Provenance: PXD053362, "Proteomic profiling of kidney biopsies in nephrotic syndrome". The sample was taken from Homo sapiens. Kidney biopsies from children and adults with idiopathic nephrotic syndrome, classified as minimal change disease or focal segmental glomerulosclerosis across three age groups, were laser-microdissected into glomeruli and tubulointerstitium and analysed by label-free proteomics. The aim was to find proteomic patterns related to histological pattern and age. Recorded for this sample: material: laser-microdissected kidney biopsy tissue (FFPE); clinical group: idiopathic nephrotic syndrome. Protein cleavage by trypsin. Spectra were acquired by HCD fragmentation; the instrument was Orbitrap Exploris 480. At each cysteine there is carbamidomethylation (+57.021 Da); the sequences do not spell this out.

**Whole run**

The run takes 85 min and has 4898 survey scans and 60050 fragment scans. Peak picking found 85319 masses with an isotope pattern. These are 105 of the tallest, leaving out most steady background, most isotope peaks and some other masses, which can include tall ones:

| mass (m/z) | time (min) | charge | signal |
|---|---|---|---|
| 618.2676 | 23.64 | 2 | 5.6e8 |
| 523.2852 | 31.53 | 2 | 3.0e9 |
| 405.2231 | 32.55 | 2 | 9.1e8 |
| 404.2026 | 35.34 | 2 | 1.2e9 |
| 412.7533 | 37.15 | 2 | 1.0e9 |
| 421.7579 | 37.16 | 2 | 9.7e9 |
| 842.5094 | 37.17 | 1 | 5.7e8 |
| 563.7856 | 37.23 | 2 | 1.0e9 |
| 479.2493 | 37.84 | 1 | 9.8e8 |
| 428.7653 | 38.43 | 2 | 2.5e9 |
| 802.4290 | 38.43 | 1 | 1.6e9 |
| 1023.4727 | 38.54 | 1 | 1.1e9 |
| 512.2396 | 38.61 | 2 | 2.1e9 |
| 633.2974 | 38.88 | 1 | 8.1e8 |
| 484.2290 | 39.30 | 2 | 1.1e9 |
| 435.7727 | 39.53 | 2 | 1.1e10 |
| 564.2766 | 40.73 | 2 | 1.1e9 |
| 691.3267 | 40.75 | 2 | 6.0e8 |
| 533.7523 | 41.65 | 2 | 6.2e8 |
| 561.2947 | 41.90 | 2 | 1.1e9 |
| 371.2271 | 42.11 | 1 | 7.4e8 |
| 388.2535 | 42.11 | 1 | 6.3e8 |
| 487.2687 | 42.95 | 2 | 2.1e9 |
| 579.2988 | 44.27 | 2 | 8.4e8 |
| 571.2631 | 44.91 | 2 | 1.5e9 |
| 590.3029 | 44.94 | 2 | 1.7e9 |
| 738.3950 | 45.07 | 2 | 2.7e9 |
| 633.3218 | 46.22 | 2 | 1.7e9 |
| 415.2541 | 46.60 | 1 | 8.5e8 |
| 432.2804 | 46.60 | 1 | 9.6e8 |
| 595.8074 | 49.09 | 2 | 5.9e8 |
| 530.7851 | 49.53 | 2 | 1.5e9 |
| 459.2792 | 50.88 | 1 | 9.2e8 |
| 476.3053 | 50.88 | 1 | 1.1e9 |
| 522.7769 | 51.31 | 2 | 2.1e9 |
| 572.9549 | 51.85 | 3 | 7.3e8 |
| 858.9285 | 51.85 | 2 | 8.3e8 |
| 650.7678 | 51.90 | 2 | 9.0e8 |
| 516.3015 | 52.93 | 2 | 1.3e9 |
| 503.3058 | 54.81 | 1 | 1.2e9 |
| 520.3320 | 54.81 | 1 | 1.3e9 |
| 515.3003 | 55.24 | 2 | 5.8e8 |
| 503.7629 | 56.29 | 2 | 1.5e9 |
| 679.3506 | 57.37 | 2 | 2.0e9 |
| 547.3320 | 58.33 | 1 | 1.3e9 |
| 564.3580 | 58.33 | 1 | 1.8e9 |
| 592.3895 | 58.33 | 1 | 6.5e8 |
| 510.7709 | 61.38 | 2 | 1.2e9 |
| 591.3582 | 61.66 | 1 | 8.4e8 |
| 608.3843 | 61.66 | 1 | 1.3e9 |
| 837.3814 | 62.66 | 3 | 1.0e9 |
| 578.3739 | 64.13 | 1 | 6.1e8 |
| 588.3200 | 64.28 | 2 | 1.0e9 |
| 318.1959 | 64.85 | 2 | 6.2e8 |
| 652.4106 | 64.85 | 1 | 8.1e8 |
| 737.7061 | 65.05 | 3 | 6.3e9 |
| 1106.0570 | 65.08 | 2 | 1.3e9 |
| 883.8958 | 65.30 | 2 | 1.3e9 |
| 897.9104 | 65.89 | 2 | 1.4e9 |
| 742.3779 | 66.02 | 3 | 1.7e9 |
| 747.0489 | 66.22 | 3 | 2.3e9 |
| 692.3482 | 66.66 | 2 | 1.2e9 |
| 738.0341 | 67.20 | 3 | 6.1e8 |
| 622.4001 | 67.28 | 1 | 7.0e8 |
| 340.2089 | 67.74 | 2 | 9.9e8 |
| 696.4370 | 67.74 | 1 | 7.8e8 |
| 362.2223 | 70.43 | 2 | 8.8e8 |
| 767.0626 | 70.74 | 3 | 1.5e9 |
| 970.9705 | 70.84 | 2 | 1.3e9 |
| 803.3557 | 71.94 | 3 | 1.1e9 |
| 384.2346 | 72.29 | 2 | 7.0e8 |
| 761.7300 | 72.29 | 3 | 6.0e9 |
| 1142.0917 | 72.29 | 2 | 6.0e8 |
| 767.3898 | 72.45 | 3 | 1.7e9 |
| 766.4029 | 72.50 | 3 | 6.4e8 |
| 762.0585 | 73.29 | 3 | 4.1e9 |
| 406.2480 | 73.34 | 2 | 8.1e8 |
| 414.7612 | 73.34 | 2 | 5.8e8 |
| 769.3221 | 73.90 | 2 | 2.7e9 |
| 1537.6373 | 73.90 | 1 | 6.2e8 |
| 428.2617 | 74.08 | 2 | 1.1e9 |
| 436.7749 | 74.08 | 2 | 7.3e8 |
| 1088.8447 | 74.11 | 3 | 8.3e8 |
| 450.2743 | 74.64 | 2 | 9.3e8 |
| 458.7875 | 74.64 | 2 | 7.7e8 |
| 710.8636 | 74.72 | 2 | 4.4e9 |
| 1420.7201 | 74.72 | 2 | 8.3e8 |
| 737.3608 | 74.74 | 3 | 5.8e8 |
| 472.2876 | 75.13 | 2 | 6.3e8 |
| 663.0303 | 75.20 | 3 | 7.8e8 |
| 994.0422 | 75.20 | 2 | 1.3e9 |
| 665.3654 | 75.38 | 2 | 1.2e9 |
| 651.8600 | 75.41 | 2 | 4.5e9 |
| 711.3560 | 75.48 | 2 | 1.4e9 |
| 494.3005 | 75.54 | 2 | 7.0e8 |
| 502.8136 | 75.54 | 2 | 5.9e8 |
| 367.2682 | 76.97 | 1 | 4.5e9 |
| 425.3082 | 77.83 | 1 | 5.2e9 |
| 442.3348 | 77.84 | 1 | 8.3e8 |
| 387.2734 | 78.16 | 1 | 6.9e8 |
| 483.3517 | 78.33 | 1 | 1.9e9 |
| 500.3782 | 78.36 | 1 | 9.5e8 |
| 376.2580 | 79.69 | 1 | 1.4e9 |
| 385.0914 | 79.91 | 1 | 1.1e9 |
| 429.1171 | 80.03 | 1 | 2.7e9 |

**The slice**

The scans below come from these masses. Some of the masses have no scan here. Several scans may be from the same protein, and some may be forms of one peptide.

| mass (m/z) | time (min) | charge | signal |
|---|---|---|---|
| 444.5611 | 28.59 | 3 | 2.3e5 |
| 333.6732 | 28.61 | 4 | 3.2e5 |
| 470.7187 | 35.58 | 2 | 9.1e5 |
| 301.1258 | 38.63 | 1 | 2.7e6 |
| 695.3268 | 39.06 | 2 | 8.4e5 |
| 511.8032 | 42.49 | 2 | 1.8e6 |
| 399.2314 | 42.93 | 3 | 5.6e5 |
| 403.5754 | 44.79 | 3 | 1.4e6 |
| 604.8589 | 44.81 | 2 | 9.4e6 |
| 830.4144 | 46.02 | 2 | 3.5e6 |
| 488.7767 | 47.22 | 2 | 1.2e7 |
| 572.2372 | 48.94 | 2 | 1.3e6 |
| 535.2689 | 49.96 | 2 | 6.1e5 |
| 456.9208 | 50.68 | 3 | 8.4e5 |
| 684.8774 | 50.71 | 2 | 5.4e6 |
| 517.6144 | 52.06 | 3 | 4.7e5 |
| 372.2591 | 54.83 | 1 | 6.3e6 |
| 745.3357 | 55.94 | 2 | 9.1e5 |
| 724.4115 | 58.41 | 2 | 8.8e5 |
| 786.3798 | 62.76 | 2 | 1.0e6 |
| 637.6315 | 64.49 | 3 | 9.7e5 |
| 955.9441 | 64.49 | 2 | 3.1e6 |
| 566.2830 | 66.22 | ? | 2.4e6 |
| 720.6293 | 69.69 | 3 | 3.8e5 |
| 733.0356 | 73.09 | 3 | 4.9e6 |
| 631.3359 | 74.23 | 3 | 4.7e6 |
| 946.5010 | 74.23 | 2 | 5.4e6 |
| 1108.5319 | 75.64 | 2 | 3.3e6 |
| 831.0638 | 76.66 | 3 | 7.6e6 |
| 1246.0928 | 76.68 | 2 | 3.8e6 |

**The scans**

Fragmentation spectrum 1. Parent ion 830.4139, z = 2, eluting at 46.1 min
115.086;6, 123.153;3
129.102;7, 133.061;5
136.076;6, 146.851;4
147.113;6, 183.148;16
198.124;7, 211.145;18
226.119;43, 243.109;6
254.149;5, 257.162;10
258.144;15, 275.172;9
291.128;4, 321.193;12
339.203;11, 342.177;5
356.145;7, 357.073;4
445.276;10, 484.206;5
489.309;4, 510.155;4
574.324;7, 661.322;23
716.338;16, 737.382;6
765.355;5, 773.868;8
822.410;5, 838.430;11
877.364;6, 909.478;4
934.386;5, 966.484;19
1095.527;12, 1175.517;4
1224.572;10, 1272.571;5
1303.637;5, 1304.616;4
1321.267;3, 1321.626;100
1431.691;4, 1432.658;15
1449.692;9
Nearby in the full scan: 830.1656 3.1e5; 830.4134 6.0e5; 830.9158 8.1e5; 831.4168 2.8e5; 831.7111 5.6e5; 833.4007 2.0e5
Hits:
#1 LPQPEEGATYEGIQK, likely, 75%
#2 IPQPEEGATYEGIQK, long shot, 20%
From: Cytosolic 10-formyltetrahydrofolate dehydrogenase (ALDH1L1, O75891) (or a close relative)
Assigned peaks for the leading candidate: 129.10 y1-H2O+, 136.08 imm Y, 147.11 y1+, 183.15 a2+, 198.12 int. PQ-CO, 211.15 b2+, 226.12 int. PQ, 257.16 y2-H2O+, 258.14 y2-NH3+, 275.17 y2+, 321.19 b3-H2O+, 339.20 b3+, 356.15 int. PEE, 445.28 y4+, 484.21 int. QPEE, 574.32 y5+, 661.32 y12++, 716.34 y13-H2O++, 737.38 y6+, 765.36 y14-NH3++, 773.87 y14++, 822.41 b8+, 838.43 y7+, 909.48 y8+, 966.48 y9+, 1095.53 y10+, 1224.57 y11+, 1272.57 b12+, 1303.64 y12-H2O+, 1304.62 y12-NH3+, 1321.63 y12+, 1431.69 y13-H2O+, 1432.66 y13-NH3+, 1449.69 y13+

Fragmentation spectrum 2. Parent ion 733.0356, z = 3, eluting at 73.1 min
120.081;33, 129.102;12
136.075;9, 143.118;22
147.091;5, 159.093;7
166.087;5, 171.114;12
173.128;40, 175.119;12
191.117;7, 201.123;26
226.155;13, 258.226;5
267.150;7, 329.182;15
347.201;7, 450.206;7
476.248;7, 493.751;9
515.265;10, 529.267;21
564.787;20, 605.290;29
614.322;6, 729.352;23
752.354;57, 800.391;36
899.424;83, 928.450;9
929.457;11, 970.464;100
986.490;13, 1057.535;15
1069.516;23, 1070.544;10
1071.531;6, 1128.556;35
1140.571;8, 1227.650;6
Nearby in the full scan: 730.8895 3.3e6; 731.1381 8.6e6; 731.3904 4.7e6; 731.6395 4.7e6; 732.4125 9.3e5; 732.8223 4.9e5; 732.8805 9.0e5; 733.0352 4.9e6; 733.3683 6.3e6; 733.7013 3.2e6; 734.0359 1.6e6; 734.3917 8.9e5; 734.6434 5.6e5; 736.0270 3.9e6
Hits:
#1 TVQPKPDYGAAVAFFEETAR, near certain, 99%
From: Aminoacylase-1 (ACY1, Q03154)
Assigned peaks: 120.08 imm F, 136.08 imm Y, 143.12 int. AV-CO, 171.11 int. AV, 173.13 a2+, 175.12 y1+, 201.12 b2+, 226.16 int. PK, 329.18 b3+, 347.20 y3+, 476.25 y4+, 493.75 b9++, 529.27 b10++, 564.79 b11++, 605.29 y5+, 614.32 b12++, 752.35 y6+, 899.42 y7+, 929.46 b8+, 970.46 y8+, 986.49 b9+, 1057.54 b10+, 1069.52 y9+, 1128.56 b11+, 1140.57 y10+, 1227.65 b12+

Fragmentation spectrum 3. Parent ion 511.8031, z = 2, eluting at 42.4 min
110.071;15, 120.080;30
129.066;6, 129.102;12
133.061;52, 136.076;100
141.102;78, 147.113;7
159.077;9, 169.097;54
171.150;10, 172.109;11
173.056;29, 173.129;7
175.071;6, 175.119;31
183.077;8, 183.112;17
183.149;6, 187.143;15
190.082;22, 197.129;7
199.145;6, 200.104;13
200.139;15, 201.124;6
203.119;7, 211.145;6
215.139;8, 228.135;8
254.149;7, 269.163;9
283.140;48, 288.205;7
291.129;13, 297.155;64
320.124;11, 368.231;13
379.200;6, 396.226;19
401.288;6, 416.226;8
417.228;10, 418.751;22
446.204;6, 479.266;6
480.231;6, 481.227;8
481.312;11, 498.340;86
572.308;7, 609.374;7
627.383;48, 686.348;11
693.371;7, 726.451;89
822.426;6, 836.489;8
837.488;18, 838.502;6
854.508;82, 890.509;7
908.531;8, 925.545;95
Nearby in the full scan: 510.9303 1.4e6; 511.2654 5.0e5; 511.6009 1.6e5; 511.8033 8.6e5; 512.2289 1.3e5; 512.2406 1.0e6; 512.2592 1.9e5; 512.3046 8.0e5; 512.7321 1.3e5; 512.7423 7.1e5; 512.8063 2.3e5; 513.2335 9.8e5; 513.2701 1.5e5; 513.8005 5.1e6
Hits:
#1 PAQVEPLLR, near certain, 99%
From: Nicotinate phosphoribosyltransferase (NAPRT, Q6XQN6)
Assigned peaks: 141.10 a2+, 169.10 b2+, 172.11 int. AQ-CO, 175.12 y1+, 183.15 int. PL-CO, 200.10 int. AQ, 200.14 int. QV-CO, 211.15 int. PL, 228.14 int. QV, 269.16 a3+, 288.21 y2+, 297.16 b3+, 368.23 a4+, 379.20 b4-NH3+, 396.23 b4+, 401.29 y3+, 418.75 y7-H2O++, 481.31 y4-NH3+, 498.34 y4+, 609.37 y5-H2O+, 627.38 y5+, 726.45 y6+, 837.49 y7-NH3+, 854.51 y7+, 925.55 y8+

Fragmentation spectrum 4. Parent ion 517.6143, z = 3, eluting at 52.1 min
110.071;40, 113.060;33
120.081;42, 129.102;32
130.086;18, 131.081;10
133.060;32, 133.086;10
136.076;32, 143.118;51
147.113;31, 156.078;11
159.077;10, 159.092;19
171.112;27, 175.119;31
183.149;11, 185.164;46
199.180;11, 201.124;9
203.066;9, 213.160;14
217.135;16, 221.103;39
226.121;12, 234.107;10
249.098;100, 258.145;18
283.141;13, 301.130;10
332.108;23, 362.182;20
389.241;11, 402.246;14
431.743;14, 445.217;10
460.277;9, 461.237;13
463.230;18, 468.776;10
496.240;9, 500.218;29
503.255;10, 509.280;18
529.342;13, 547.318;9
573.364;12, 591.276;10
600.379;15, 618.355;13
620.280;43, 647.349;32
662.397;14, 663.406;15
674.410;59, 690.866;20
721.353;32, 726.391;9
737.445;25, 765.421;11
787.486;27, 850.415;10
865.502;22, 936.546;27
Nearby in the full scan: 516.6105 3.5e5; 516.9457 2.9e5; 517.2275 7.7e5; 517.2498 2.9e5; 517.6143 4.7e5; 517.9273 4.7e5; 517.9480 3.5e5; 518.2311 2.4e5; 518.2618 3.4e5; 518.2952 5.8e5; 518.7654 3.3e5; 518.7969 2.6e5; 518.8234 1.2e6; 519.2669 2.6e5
Hits:
#1 VASDEIAQHALQLR, near certain, 99%
From: Mitochondrial disaggregase (CLPB, Q9H078)
Assigned peaks: 110.07 imm H, 143.12 a2+, 171.11 b2+, 175.12 y1+, 258.15 b3+, 332.11 int. SDE, 468.78 y8++, 529.34 y4+, 600.38 y5+, 647.35 y11++, 690.87 y12++, 726.39 y13++, 737.45 y6+, 865.50 y7+, 936.55 y8+

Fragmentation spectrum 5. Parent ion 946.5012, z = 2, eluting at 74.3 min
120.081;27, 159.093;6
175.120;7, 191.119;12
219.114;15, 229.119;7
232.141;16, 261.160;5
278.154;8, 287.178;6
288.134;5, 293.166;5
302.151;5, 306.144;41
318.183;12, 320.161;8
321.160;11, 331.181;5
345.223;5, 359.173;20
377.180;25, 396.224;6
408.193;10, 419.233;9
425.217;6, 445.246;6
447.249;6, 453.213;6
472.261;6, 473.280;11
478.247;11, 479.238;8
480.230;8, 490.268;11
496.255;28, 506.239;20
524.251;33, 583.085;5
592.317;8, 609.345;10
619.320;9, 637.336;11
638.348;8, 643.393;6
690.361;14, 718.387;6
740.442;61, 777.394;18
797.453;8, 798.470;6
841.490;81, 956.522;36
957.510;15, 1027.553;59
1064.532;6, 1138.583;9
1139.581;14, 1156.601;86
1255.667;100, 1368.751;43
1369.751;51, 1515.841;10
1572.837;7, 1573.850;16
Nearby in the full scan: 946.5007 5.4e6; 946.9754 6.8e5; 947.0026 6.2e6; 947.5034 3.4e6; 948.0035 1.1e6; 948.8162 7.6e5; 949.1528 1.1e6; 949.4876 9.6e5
Hits:
#1 AFTGFIVEADTPGIQIGR, near certain, 99%
From: Medium-chain specific acyl-CoA dehydrogenase, mitochondrial (ACADM, P11310)
Assigned peaks: 120.08 imm F, 175.12 y1+, 191.12 a2+, 219.11 b2+, 229.12 int. VE, 232.14 y2+, 261.16 int. FI, 288.13 int. FTG-H2O, 302.15 b3-H2O+, 306.14 int. FTG, 318.18 int. GFI, 320.16 b3+, 345.22 y3+, 359.17 b4-H2O+, 377.18 b4+, 396.22 int. PGIQ, 419.23 int. TGFI, 453.21 int. FTGF, 473.28 y4+, 496.26 a5+, 506.24 b5-H2O+, 524.25 b5+, 609.35 a6+, 619.32 b6-H2O+, 637.34 b6+, 643.39 y6+, 718.39 b7-H2O+, 740.44 y7+, 841.49 y8+, 956.52 y9+, 1027.55 y10+, 1138.58 y11-H2O+, 1139.58 y11-NH3+, 1156.60 y11+, 1255.67 y12+, 1368.75 y13+, 1369.75 y13+ isotope, 1515.84 y14+, 1572.84 y15+

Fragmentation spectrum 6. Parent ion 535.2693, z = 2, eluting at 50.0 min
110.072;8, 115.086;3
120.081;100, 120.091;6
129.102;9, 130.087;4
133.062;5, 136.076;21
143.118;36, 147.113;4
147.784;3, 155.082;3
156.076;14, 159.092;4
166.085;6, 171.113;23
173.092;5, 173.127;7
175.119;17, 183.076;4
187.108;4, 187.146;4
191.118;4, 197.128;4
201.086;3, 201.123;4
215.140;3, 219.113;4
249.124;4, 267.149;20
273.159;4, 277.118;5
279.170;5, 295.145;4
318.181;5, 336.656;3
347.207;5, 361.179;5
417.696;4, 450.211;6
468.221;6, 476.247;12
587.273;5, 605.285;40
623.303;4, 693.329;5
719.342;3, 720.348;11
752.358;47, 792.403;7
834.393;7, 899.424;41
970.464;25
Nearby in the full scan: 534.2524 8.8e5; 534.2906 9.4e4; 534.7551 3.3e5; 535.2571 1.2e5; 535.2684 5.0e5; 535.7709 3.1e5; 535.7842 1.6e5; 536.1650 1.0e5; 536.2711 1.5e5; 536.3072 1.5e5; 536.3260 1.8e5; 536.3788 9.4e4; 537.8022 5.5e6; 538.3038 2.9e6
Against scan 2, this peptide measures about 1127.56 Da lighter. The peaks in common include scan 2's y1+, y3+, y4+, y5+, y6+, y7+ and y8+.
Hits:
#1 VAFFEETAR, near certain, 99%
From: Aminoacylase-1 (ACY1, Q03154)
Assigned peaks: 120.08 imm F, 143.12 a2+, 155.08 int. TA-H2O, 171.11 b2+, 173.09 int. TA, 175.12 y1+, 191.12 int. AF-CO, 219.11 int. AF, 249.12 int. FE-CO, 267.15 int. FF-CO, 277.12 int. FE, 295.15 int. FF, 318.18 b3+, 347.21 y3+, 450.21 y7++, 476.25 y4+, 587.27 y5-H2O+, 605.29 y5+, 752.36 y6+, 899.42 y7+, 970.46 y8+

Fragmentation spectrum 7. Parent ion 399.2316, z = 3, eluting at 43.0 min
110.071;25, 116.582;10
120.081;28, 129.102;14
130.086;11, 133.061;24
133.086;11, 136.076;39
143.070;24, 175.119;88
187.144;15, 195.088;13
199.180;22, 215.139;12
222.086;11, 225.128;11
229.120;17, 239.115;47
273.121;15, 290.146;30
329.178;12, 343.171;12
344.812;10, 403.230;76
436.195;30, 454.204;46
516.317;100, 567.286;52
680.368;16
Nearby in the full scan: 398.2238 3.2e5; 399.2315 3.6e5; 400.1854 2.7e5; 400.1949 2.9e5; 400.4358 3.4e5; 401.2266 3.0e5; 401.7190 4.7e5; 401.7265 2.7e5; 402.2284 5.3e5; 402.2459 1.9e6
Hits:
#1 THSQLLIIDR, near certain, 99%
From: Syntaxin-binding protein 3 (STXBP3, O00186)
Assigned peaks: 110.07 imm H, 175.12 y1+, 229.12 int. ID, 239.12 b2+, 273.12 y2-NH3+, 290.15 y2+, 403.23 y3+, 436.20 b4-H2O+, 454.20 b4+, 516.32 y4+, 567.29 b5+, 680.37 b6+

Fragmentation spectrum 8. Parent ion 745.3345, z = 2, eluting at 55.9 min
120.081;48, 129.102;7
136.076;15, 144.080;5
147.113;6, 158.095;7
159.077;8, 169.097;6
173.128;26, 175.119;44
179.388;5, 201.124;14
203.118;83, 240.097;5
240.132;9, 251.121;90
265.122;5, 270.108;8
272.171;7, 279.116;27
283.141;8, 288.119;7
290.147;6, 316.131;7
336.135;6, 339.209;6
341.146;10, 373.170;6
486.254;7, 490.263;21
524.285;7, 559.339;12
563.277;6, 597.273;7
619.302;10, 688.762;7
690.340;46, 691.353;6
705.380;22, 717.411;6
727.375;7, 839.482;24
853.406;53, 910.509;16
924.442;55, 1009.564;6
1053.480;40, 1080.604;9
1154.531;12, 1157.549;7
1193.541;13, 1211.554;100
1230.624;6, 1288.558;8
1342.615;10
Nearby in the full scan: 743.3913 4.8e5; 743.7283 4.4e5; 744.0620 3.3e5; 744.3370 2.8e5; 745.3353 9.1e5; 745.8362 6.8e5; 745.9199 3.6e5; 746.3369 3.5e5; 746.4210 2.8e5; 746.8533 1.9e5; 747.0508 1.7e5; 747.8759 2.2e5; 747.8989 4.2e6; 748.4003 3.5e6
Hits:
#1 FMGTEAYAESIDR, near certain, 99%
From: Amino acid transporter heavy chain SLC3A1 (SLC3A1, Q07837)
Assigned peaks: 120.08 imm F, 136.08 imm Y, 158.10 y1-NH3+, 159.08 int. GT, 173.13 int. SI-CO, 175.12 y1+, 201.12 int. SI, 251.12 a2+, 270.11 int. GTE-H2O, 279.12 b2+, 288.12 int. GTE, 290.15 y2+, 336.14 b3+, 490.26 y4+, 597.27 y11-H2O++, 619.30 y5+, 690.34 y6+, 853.41 y7+, 924.44 y8+, 1053.48 y9+, 1154.53 y10+, 1193.54 y11-H2O+, 1211.55 y11+

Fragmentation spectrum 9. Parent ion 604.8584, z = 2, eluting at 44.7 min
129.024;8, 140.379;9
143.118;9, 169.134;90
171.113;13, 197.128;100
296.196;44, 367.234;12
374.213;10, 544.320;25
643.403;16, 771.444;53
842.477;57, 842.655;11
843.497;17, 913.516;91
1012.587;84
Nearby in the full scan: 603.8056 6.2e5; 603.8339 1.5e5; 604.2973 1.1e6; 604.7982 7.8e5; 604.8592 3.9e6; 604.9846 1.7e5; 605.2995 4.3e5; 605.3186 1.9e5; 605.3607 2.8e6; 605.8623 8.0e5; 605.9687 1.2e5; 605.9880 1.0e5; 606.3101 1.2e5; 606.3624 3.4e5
Hits:
#1 PVVAAGAVGLAQR, near certain, 99%
From: Medium-chain specific acyl-CoA dehydrogenase, mitochondrial (ACADM, P11310)
Assigned peaks: 143.12 int. VA-CO, 169.13 a2+, 171.11 int. VA, 197.13 b2+, 296.20 b3+, 367.23 b4+, 374.21 y3+, 544.32 y5+, 771.44 y8+, 842.48 y9+, 913.52 y10+, 1012.59 y11+

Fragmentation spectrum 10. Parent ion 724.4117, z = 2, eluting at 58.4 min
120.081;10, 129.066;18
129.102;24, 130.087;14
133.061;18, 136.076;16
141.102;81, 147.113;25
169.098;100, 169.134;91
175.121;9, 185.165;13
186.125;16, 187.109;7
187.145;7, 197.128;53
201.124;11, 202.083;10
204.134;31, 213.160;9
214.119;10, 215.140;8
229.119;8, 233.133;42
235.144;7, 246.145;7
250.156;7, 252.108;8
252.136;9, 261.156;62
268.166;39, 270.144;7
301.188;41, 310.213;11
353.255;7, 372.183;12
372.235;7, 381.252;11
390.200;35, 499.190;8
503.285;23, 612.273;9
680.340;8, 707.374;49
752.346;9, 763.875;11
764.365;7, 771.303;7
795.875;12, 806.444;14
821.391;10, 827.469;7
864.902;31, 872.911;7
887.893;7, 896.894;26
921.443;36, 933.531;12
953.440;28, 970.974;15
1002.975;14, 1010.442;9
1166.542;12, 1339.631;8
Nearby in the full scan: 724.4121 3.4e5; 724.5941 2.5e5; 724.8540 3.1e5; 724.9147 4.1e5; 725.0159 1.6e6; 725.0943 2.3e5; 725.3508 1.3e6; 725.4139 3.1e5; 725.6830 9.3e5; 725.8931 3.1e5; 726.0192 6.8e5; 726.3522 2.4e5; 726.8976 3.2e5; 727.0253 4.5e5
Hits: no peptide assigned

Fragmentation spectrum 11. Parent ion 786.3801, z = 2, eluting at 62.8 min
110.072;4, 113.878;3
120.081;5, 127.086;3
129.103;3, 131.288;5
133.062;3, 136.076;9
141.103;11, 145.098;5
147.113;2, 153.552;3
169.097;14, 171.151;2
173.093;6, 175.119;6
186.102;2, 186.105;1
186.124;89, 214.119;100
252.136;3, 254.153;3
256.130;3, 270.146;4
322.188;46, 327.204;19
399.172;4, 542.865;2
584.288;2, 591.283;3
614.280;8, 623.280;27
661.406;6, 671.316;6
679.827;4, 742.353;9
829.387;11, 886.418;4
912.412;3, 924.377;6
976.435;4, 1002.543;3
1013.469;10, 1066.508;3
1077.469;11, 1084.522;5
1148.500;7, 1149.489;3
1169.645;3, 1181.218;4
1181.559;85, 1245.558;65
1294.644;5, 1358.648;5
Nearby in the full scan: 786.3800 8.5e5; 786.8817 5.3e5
Hits:
#1 NVIPATM(ox)SASFDFR, near certain, 99%
From: Aminoacylase-1 (ACY1, Q03154)
Assigned peaks: 120.08 imm F, 141.10 int. PA-CO, 145.10 int. AT-CO, 169.10 int. PA, 173.09 int. AT, 175.12 y1+, 186.12 a2+, 214.12 b2+, 252.14 int. PAT-H2O, 270.15 int. PAT, 322.19 y2+, 327.20 b3+, 584.29 y4+, 591.28 y11-CH4SO++, 614.28 y11-H2O++, 623.28 y11++, 671.32 y5+, 679.83 y12++, 742.35 y6+, 829.39 y7+, 1013.47 y9-CH4SO+, 1077.47 y9+, 1148.50 y10+, 1181.56 y11-CH4SO+, 1245.56 y11+, 1294.64 y12-CH4SO+, 1358.65 y12+

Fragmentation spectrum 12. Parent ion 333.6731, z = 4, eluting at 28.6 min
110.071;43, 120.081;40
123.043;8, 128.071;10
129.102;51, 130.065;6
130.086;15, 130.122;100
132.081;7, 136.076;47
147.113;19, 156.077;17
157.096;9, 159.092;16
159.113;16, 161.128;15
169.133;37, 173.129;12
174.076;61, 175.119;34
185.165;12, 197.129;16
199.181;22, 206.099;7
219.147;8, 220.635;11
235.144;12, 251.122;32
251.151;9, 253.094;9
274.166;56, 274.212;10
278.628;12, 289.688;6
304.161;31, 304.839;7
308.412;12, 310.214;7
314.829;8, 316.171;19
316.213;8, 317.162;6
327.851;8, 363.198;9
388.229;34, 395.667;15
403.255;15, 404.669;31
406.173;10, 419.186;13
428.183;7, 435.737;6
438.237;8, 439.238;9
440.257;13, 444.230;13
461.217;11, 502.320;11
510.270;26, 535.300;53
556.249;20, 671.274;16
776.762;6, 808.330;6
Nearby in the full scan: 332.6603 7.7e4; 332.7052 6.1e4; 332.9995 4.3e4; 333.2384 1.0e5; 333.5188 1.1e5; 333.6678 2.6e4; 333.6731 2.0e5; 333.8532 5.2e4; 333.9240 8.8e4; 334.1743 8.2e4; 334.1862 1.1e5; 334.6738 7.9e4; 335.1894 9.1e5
Hits:
#1 TPVLLHDHDER, near certain, 99%
From: Aminoacylase-1 (ACY1, Q03154)
Assigned peaks: 110.07 imm H, 175.12 y1+, 278.63 y4++, 304.16 y2+, 308.41 y10++++, 395.67 y6-H2O++, 404.67 y6++, 419.19 y3+, 461.22 y7++, 556.25 y4+, 671.27 y5+, 808.33 y6+

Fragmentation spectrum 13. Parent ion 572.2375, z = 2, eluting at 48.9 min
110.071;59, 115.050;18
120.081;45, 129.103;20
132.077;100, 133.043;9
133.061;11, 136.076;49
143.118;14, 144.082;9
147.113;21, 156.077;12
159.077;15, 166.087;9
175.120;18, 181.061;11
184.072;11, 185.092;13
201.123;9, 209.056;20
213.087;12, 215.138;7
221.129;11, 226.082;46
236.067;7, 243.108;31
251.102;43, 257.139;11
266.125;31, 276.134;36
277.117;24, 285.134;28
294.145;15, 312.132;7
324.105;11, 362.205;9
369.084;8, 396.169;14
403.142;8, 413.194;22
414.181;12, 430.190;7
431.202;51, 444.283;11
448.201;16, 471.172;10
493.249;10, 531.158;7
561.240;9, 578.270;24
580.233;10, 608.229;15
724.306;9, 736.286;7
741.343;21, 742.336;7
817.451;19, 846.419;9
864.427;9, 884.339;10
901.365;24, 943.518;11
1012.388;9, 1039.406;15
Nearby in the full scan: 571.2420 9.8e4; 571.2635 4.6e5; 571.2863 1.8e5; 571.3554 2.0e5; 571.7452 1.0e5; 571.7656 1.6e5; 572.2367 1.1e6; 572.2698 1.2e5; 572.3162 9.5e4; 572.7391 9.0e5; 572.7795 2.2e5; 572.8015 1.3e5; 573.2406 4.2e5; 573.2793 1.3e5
Hits:
#1 NQCYFHQF, near certain, 99%
From: Amino acid transporter heavy chain SLC3A1 (SLC3A1, Q07837)
Assigned peaks: 110.07 imm H, 120.08 imm F, 133.04 imm C(cam), 136.08 imm Y, 166.09 y1+, 226.08 b2-NH3+, 243.11 b2+, 276.13 y2-H2O+, 277.12 y2-NH3+, 294.15 y2+, 403.14 b3+, 413.19 y3-H2O+, 414.18 y3-NH3+, 431.20 y3+, 448.20 int. YFH, 471.17 int. CYF, 561.24 y4-NH3+, 578.27 y4+, 608.23 int. CYFH, 724.31 y5-NH3+, 741.34 y5+, 884.34 y6-NH3+, 901.37 y6+, 1012.39 y7-NH3+

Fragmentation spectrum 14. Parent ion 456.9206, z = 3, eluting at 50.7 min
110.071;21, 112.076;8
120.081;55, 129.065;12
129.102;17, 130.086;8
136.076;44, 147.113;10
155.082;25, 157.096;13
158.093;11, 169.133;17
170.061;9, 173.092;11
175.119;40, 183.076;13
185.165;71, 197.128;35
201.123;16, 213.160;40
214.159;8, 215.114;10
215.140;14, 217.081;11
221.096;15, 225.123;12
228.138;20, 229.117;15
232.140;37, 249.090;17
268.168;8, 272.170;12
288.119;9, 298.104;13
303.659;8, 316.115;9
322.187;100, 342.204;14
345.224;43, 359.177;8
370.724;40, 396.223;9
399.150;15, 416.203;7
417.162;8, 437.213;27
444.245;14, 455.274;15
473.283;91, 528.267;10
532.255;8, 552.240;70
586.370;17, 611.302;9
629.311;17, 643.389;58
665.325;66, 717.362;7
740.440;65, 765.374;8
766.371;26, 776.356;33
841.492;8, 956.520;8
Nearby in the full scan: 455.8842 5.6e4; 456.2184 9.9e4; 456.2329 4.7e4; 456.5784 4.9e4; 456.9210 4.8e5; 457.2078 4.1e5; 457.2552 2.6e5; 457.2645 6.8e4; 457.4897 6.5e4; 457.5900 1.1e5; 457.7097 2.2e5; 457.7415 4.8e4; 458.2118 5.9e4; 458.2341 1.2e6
Compared with scan 5, the neutral mass is about 523.25 Da lighter. Recurring here: scan 5's y1+, y2+, y3+, y4+, y6+, y7+, y8+ and y9+.
Hits:
#1 IVEADTPGIQIGR, near certain, 99%
From: Medium-chain specific acyl-CoA dehydrogenase, mitochondrial (ACADM, P11310)
Assigned peaks: 158.09 y1-NH3+, 175.12 y1+, 185.17 a2+, 213.16 b2+, 215.11 y2-NH3+, 232.14 y2+, 268.17 int. PGI, 288.12 int. ADT, 298.10 int. EAD-H2O, 316.12 int. EAD, 342.20 b3+, 345.22 y3+, 370.72 y7++, 396.22 int. PGIQ, 417.16 int. EADT, 455.27 y4-H2O+, 473.28 y4+, 528.27 b5+, 586.37 y5+, 611.30 b6-H2O+, 629.31 b6+, 643.39 y6+, 740.44 y7+, 765.37 b8-H2O+, 841.49 y8+, 956.52 y9+

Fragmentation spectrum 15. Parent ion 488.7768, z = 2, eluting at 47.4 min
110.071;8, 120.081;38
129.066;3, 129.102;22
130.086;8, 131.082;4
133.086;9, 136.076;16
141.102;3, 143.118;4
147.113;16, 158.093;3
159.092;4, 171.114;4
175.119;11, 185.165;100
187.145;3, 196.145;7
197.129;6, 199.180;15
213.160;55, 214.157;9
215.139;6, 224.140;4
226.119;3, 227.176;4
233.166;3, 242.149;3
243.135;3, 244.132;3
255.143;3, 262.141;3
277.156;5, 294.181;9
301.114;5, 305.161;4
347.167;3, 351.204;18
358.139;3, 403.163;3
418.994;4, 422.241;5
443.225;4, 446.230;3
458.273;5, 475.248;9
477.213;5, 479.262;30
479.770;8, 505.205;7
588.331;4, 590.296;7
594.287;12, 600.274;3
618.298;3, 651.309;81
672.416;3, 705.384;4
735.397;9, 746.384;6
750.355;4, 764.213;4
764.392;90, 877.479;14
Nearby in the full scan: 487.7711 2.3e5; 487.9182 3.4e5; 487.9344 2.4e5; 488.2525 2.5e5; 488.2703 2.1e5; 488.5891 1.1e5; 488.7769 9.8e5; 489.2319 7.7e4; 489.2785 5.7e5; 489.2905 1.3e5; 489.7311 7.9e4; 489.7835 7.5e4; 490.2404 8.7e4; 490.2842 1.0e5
Hits:
#1 VLIGDGAGFK, near certain, 99%
From: Medium-chain specific acyl-CoA dehydrogenase, mitochondrial (ACADM, P11310)
Assigned peaks: 120.08 imm F, 129.07 int. GA, 129.10 y1-H2O+, 130.09 y1-NH3+, 143.12 int. IG-CO, 147.11 y1+, 171.11 int. IG, 185.17 a2+, 199.18 int. LI-CO, 213.16 b2+, 227.18 int. LI, 277.16 y2-NH3+, 294.18 y2+, 301.11 int. GDGA, 351.20 y3+, 422.24 y4+, 479.26 y5+, 479.77 precursor-H2O++, 594.29 y6+, 651.31 y7+, 746.38 y8-H2O+, 764.39 y8+, 877.48 y9+

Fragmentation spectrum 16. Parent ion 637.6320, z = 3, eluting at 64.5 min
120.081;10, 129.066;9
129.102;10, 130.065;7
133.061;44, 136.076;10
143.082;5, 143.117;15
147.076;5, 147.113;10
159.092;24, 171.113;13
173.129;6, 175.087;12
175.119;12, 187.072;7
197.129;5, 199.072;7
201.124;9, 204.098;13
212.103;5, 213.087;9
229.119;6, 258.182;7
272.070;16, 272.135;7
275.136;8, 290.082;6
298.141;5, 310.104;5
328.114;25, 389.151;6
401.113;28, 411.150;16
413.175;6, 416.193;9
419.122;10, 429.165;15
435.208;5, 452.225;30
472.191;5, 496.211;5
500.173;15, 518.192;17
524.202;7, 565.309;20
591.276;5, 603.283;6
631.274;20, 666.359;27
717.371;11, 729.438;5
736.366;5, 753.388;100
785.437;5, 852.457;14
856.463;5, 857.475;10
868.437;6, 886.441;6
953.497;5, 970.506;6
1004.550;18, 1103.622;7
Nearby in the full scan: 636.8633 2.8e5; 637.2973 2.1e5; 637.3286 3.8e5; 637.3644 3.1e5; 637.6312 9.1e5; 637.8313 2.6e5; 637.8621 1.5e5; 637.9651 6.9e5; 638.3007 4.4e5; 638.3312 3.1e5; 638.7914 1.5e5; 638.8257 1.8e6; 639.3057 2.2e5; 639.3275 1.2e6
Hits:
#1 ECEVLPDDTVSTLYNR, near certain, 99%
From: Cytosolic 10-formyltetrahydrofolate dehydrogenase (ALDH1L1, O75891)
Assigned peaks: 136.08 imm Y, 173.13 int. TV-CO, 175.12 y1+, 201.12 int. TV, 213.09 int. PD, 229.12 int. EV, 272.07 b2-H2O+, 272.14 y2-NH3+, 290.08 b2+, 328.11 int. PDD, 389.15 int. CEV, 401.11 b3-H2O+, 419.12 b3+, 429.17 int. PDDT, 452.23 y3+, 518.19 b4+, 565.31 y4+, 603.28 a5+, 631.27 b5+, 666.36 y5+, 736.37 y6-NH3+, 753.39 y6+, 852.46 y7+, 953.50 y8+

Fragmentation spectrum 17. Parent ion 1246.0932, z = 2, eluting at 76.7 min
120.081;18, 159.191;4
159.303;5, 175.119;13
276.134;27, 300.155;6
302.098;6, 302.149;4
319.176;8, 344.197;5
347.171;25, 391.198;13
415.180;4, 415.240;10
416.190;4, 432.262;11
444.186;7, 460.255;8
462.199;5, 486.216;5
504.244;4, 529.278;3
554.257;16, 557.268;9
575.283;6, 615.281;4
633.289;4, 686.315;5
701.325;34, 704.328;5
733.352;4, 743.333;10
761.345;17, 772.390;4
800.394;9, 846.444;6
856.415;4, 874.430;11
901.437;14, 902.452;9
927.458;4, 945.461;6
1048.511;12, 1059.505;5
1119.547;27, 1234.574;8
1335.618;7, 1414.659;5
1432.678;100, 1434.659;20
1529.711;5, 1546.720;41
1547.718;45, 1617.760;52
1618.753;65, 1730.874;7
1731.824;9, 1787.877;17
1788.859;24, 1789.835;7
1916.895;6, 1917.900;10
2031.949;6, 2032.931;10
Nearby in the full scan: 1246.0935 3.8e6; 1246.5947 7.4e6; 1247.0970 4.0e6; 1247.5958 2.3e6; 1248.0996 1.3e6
Hits:
#1 AGFALDEGIANPTDAFTVFYSER, near certain, 99%
From: Aminoacylase-1 (ACY1, Q03154)
Assigned peaks: 120.08 imm F, 175.12 y1+, 276.13 b3+, 300.16 int. ALD, 302.10 int. DEG, 319.18 a4+, 347.17 b4+, 391.20 y3+, 415.18 int. LDEG, 432.26 a5+, 460.26 b5+, 554.26 y4+, 557.27 b6-H2O+, 575.28 b6+, 633.29 int. PTDAFT, 686.32 b7-H2O+, 701.33 y5+, 704.33 b7+, 733.35 a8+, 743.33 b8-H2O+, 761.35 b8+, 800.39 y6+, 856.42 b9-H2O+, 874.43 b9+, 901.44 y7+, 927.46 b10-H2O+, 945.46 b10+, 1048.51 y8+, 1059.51 b11+, 1119.55 y9+, 1234.57 y10+, 1335.62 y11+, 1414.66 y12-H2O+, 1432.68 y12+, 1546.72 y13+, 1547.72 y13+ isotope, 1617.76 y14+, 1618.75 y14+ isotope, 1787.88 y16+, 1916.90 y17+, 1917.90 y17+ isotope, 2031.95 y18+

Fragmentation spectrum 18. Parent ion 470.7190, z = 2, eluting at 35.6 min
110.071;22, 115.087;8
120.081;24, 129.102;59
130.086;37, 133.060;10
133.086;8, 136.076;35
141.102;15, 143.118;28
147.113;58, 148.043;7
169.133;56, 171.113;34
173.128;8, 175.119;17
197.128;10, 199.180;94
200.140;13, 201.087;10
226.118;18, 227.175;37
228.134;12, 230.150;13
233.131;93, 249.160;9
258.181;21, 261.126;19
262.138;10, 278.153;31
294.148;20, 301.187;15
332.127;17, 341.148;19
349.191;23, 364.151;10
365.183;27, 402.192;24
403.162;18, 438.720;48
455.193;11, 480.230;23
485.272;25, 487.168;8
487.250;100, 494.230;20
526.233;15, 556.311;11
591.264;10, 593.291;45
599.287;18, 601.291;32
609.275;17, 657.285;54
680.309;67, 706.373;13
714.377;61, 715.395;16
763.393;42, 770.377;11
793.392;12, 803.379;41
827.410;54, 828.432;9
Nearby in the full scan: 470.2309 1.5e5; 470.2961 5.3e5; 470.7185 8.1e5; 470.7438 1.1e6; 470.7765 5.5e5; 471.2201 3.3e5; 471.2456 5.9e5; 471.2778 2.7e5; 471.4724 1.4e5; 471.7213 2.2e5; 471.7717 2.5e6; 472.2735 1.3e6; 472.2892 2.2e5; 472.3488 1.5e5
Hits:
#1 M(ox)LAEMAMK, near certain, 99%
From: Medium-chain specific acyl-CoA dehydrogenase, mitochondrial (ACADM, P11310)
Assigned peaks: 129.10 y1-H2O+, 130.09 y1-NH3+, 147.11 y1+, 197.13 b2-CH4SO+, 233.13 a2+, 261.13 b2+, 278.15 y2+, 332.13 int. AEM, 349.19 y3+, 403.16 int. AEMA, 438.72 precursor-CH4SO++, 480.23 y4+, 591.26 y5-H2O+, 599.29 b6-CH4SO+, 609.28 y5+, 680.31 y6+, 793.39 y7+

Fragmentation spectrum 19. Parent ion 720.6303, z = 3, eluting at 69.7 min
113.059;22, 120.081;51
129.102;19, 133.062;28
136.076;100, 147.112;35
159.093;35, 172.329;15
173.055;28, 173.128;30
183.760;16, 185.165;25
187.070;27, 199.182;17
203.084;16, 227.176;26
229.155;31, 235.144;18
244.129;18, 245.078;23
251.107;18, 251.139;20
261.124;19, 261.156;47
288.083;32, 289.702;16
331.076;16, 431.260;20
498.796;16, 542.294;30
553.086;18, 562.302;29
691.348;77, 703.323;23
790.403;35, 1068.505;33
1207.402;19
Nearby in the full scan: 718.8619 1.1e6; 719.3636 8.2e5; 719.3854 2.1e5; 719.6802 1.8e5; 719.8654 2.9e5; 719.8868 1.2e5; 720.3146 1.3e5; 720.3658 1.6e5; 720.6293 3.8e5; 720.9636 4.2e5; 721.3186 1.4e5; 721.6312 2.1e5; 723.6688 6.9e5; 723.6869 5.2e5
Hits:
#1 GDDEEGECSIDYVEMAVNK, near certain, 99%
From: Cytosolic 10-formyltetrahydrofolate dehydrogenase (ALDH1L1, O75891)
Assigned peaks: 129.10 y1-H2O+, 136.08 imm Y, 147.11 y1+, 173.06 b2+, 187.07 int. EG, 203.08 int. MA, 244.13 y2-NH3+, 245.08 int. DE, 261.16 y2+, 288.08 b3+, 431.26 y4+, 562.30 y5+, 691.35 y6+, 790.40 y7+, 1068.51 y9+, 1207.40 b11+

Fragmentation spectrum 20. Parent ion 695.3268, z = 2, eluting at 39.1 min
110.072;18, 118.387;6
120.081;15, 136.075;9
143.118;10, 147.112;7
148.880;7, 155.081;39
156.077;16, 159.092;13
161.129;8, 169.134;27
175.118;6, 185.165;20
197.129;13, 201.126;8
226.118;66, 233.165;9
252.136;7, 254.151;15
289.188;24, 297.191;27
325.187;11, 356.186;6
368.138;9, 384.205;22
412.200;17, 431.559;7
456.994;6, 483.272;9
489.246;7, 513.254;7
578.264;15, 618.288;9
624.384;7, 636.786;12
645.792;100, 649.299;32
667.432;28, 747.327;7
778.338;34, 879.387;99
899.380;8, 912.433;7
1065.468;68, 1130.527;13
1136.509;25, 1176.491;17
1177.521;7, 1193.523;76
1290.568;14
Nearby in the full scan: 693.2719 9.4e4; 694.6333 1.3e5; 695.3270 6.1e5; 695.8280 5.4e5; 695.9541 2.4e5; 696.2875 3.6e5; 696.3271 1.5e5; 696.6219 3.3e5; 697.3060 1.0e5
Hits:
#1 VPGAWTEACEQK(me), very likely, 85%
From: Cytosolic 10-formyltetrahydrofolate dehydrogenase (ALDH1L1, O75891)
Assigned peaks: 143.12 y1-H2O+, 155.08 int. PG, 159.09 imm W, 161.13 y1+, 169.13 a2+, 197.13 b2+, 226.12 int. PGA, 254.15 b3+, 289.19 y2+, 297.19 a4+, 325.19 b4+, 412.20 int. PGAW, 578.26 y4+, 636.79 y11-H2O++, 645.79 y11++, 649.30 y5+, 778.34 y6+, 879.39 y7+, 1065.47 y8+, 1136.51 y9+, 1176.49 y10-NH3+, 1193.52 y10+, 1290.57 y11+

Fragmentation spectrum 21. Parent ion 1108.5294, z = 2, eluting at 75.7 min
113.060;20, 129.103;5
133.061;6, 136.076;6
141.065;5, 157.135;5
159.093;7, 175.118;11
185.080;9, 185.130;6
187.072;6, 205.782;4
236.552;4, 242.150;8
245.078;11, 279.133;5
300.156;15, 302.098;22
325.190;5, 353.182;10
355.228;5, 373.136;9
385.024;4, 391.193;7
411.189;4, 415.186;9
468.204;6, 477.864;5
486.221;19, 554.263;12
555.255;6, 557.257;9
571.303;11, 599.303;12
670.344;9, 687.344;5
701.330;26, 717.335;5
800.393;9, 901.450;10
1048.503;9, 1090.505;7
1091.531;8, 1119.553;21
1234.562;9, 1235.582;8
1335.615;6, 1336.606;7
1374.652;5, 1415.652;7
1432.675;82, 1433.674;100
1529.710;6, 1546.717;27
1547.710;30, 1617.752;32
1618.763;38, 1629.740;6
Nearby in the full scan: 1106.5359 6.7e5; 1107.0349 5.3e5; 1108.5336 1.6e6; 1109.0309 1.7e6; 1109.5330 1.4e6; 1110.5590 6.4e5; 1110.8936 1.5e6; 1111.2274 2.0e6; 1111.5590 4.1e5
Relative to scan 17, the neutral mass is about 275.13 Da lighter. The peaks in common include scan 17's y7+, y8+, y9+, y10+, y11+, y12+, y13+ and y14+. Moved by the same mass: that scan's b5+ to 185.13 (b2+ here), b6+ to 300.16 (b3+ here), b8+ to 486.22 (b5+ here), b9+ to 599.30 (b6+ here), b10+ to 670.34 (b7+ here).
Hits:
#1 ALDEGIANPTDAFTVFYSER, near certain, 99%
From: Aminoacylase-1 (ACY1, Q03154)
Assigned peaks: 136.08 imm Y, 157.14 a2+, 175.12 y1+, 185.13 b2+, 187.07 int. EG, 242.15 int. GIA, 245.08 int. DE, 300.16 b3+, 302.10 int. DEG, 391.19 y3+, 411.19 b4-H2O+, 468.20 b5-H2O+, 486.22 b5+, 554.26 y4+, 599.30 b6+, 670.34 b7+, 701.33 y5+, 800.39 y6+, 901.45 y7+, 1048.50 y8+, 1119.55 y9+, 1234.56 y10+, 1335.62 y11+, 1415.65 y12-NH3+, 1432.68 y12+, 1433.67 y12+ isotope, 1529.71 y13-NH3+, 1546.72 y13+, 1547.71 y13+ isotope, 1617.75 y14+, 1618.76 y14+ isotope

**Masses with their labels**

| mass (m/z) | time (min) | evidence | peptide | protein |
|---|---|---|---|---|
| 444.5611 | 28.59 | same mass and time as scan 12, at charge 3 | TPVLLHDHDER | ACY1 |
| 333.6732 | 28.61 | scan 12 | TPVLLHDHDER | ACY1 |
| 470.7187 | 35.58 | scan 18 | M(ox)LAEMAMK | ACADM |
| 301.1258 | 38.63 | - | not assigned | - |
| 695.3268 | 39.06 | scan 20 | VPGAWTEACEQK(me) | ALDH1L1 |
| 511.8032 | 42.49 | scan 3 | PAQVEPLLR | NAPRT |
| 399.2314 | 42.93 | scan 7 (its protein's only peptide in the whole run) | THSQLLIIDR | STXBP3 (rests on one peptide) |
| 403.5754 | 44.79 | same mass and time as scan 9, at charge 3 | PVVAAGAVGLAQR | ACADM |
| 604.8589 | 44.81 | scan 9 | PVVAAGAVGLAQR | ACADM |
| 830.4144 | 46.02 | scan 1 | LPQPEEGATYEGIQK (I or L uncertain) | ALDH1L1 (or a close relative) |
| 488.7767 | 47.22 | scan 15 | VLIGDGAGFK | ACADM |
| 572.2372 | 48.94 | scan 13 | NQCYFHQF | SLC3A1 |
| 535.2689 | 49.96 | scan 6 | VAFFEETAR | ACY1 |
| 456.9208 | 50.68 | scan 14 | IVEADTPGIQIGR | ACADM |
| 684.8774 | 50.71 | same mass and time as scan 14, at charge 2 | IVEADTPGIQIGR | ACADM |
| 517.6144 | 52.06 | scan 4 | VASDEIAQHALQLR | CLPB |
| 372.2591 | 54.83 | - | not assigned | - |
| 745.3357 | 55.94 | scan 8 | FMGTEAYAESIDR | SLC3A1 |
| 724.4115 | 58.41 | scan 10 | not assigned | - |
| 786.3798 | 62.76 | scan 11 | NVIPATM(ox)SASFDFR | ACY1 |
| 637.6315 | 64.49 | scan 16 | ECEVLPDDTVSTLYNR | ALDH1L1 |
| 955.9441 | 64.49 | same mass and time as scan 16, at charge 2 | ECEVLPDDTVSTLYNR | ALDH1L1 |
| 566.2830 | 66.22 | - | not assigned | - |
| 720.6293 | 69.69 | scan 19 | GDDEEGECSIDYVEMAVNK | ALDH1L1 |
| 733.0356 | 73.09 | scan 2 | TVQPKPDYGAAVAFFEETAR | ACY1 |
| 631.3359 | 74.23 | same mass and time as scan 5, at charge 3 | AFTGFIVEADTPGIQIGR | ACADM |
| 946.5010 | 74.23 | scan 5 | AFTGFIVEADTPGIQIGR | ACADM |
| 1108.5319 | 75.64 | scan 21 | ALDEGIANPTDAFTVFYSER | ACY1 |
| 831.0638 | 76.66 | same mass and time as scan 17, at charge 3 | AGFALDEGIANPTDAFTVFYSER | ACY1 |
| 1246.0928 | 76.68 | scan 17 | AGFALDEGIANPTDAFTVFYSER | ACY1 |

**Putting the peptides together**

- Scans 1, 16, 19 and 20: 4 peptides of Cytosolic 10-formyltetrahydrofolate dehydrogenase (ALDH1L1, O75891). These scans cover residues 151-166, 191-205, 230-241 and 397-415 of its 902 residues. 1 of the peptides could also come from a close relative.
- Scans 2, 6, 11, 12, 17 and 21: 6 peptides of Aminoacylase-1 (ACY1, Q03154). These scans cover residues 24-43, 169-191, 263-276 and 368-378 of its 408 residues.
- Scans 5, 9, 14, 15 and 18: 5 peptides of Medium-chain specific acyl-CoA dehydrogenase, mitochondrial (ACADM, P11310). These scans cover residues 218-235, 262-271, 282-294 and 322-329 of its 421 residues.
- Scans 8 and 13: 2 peptides of Amino acid transporter heavy chain SLC3A1 (SLC3A1, Q07837). These scans cover residues 271-278 and 380-392 of its 685 residues.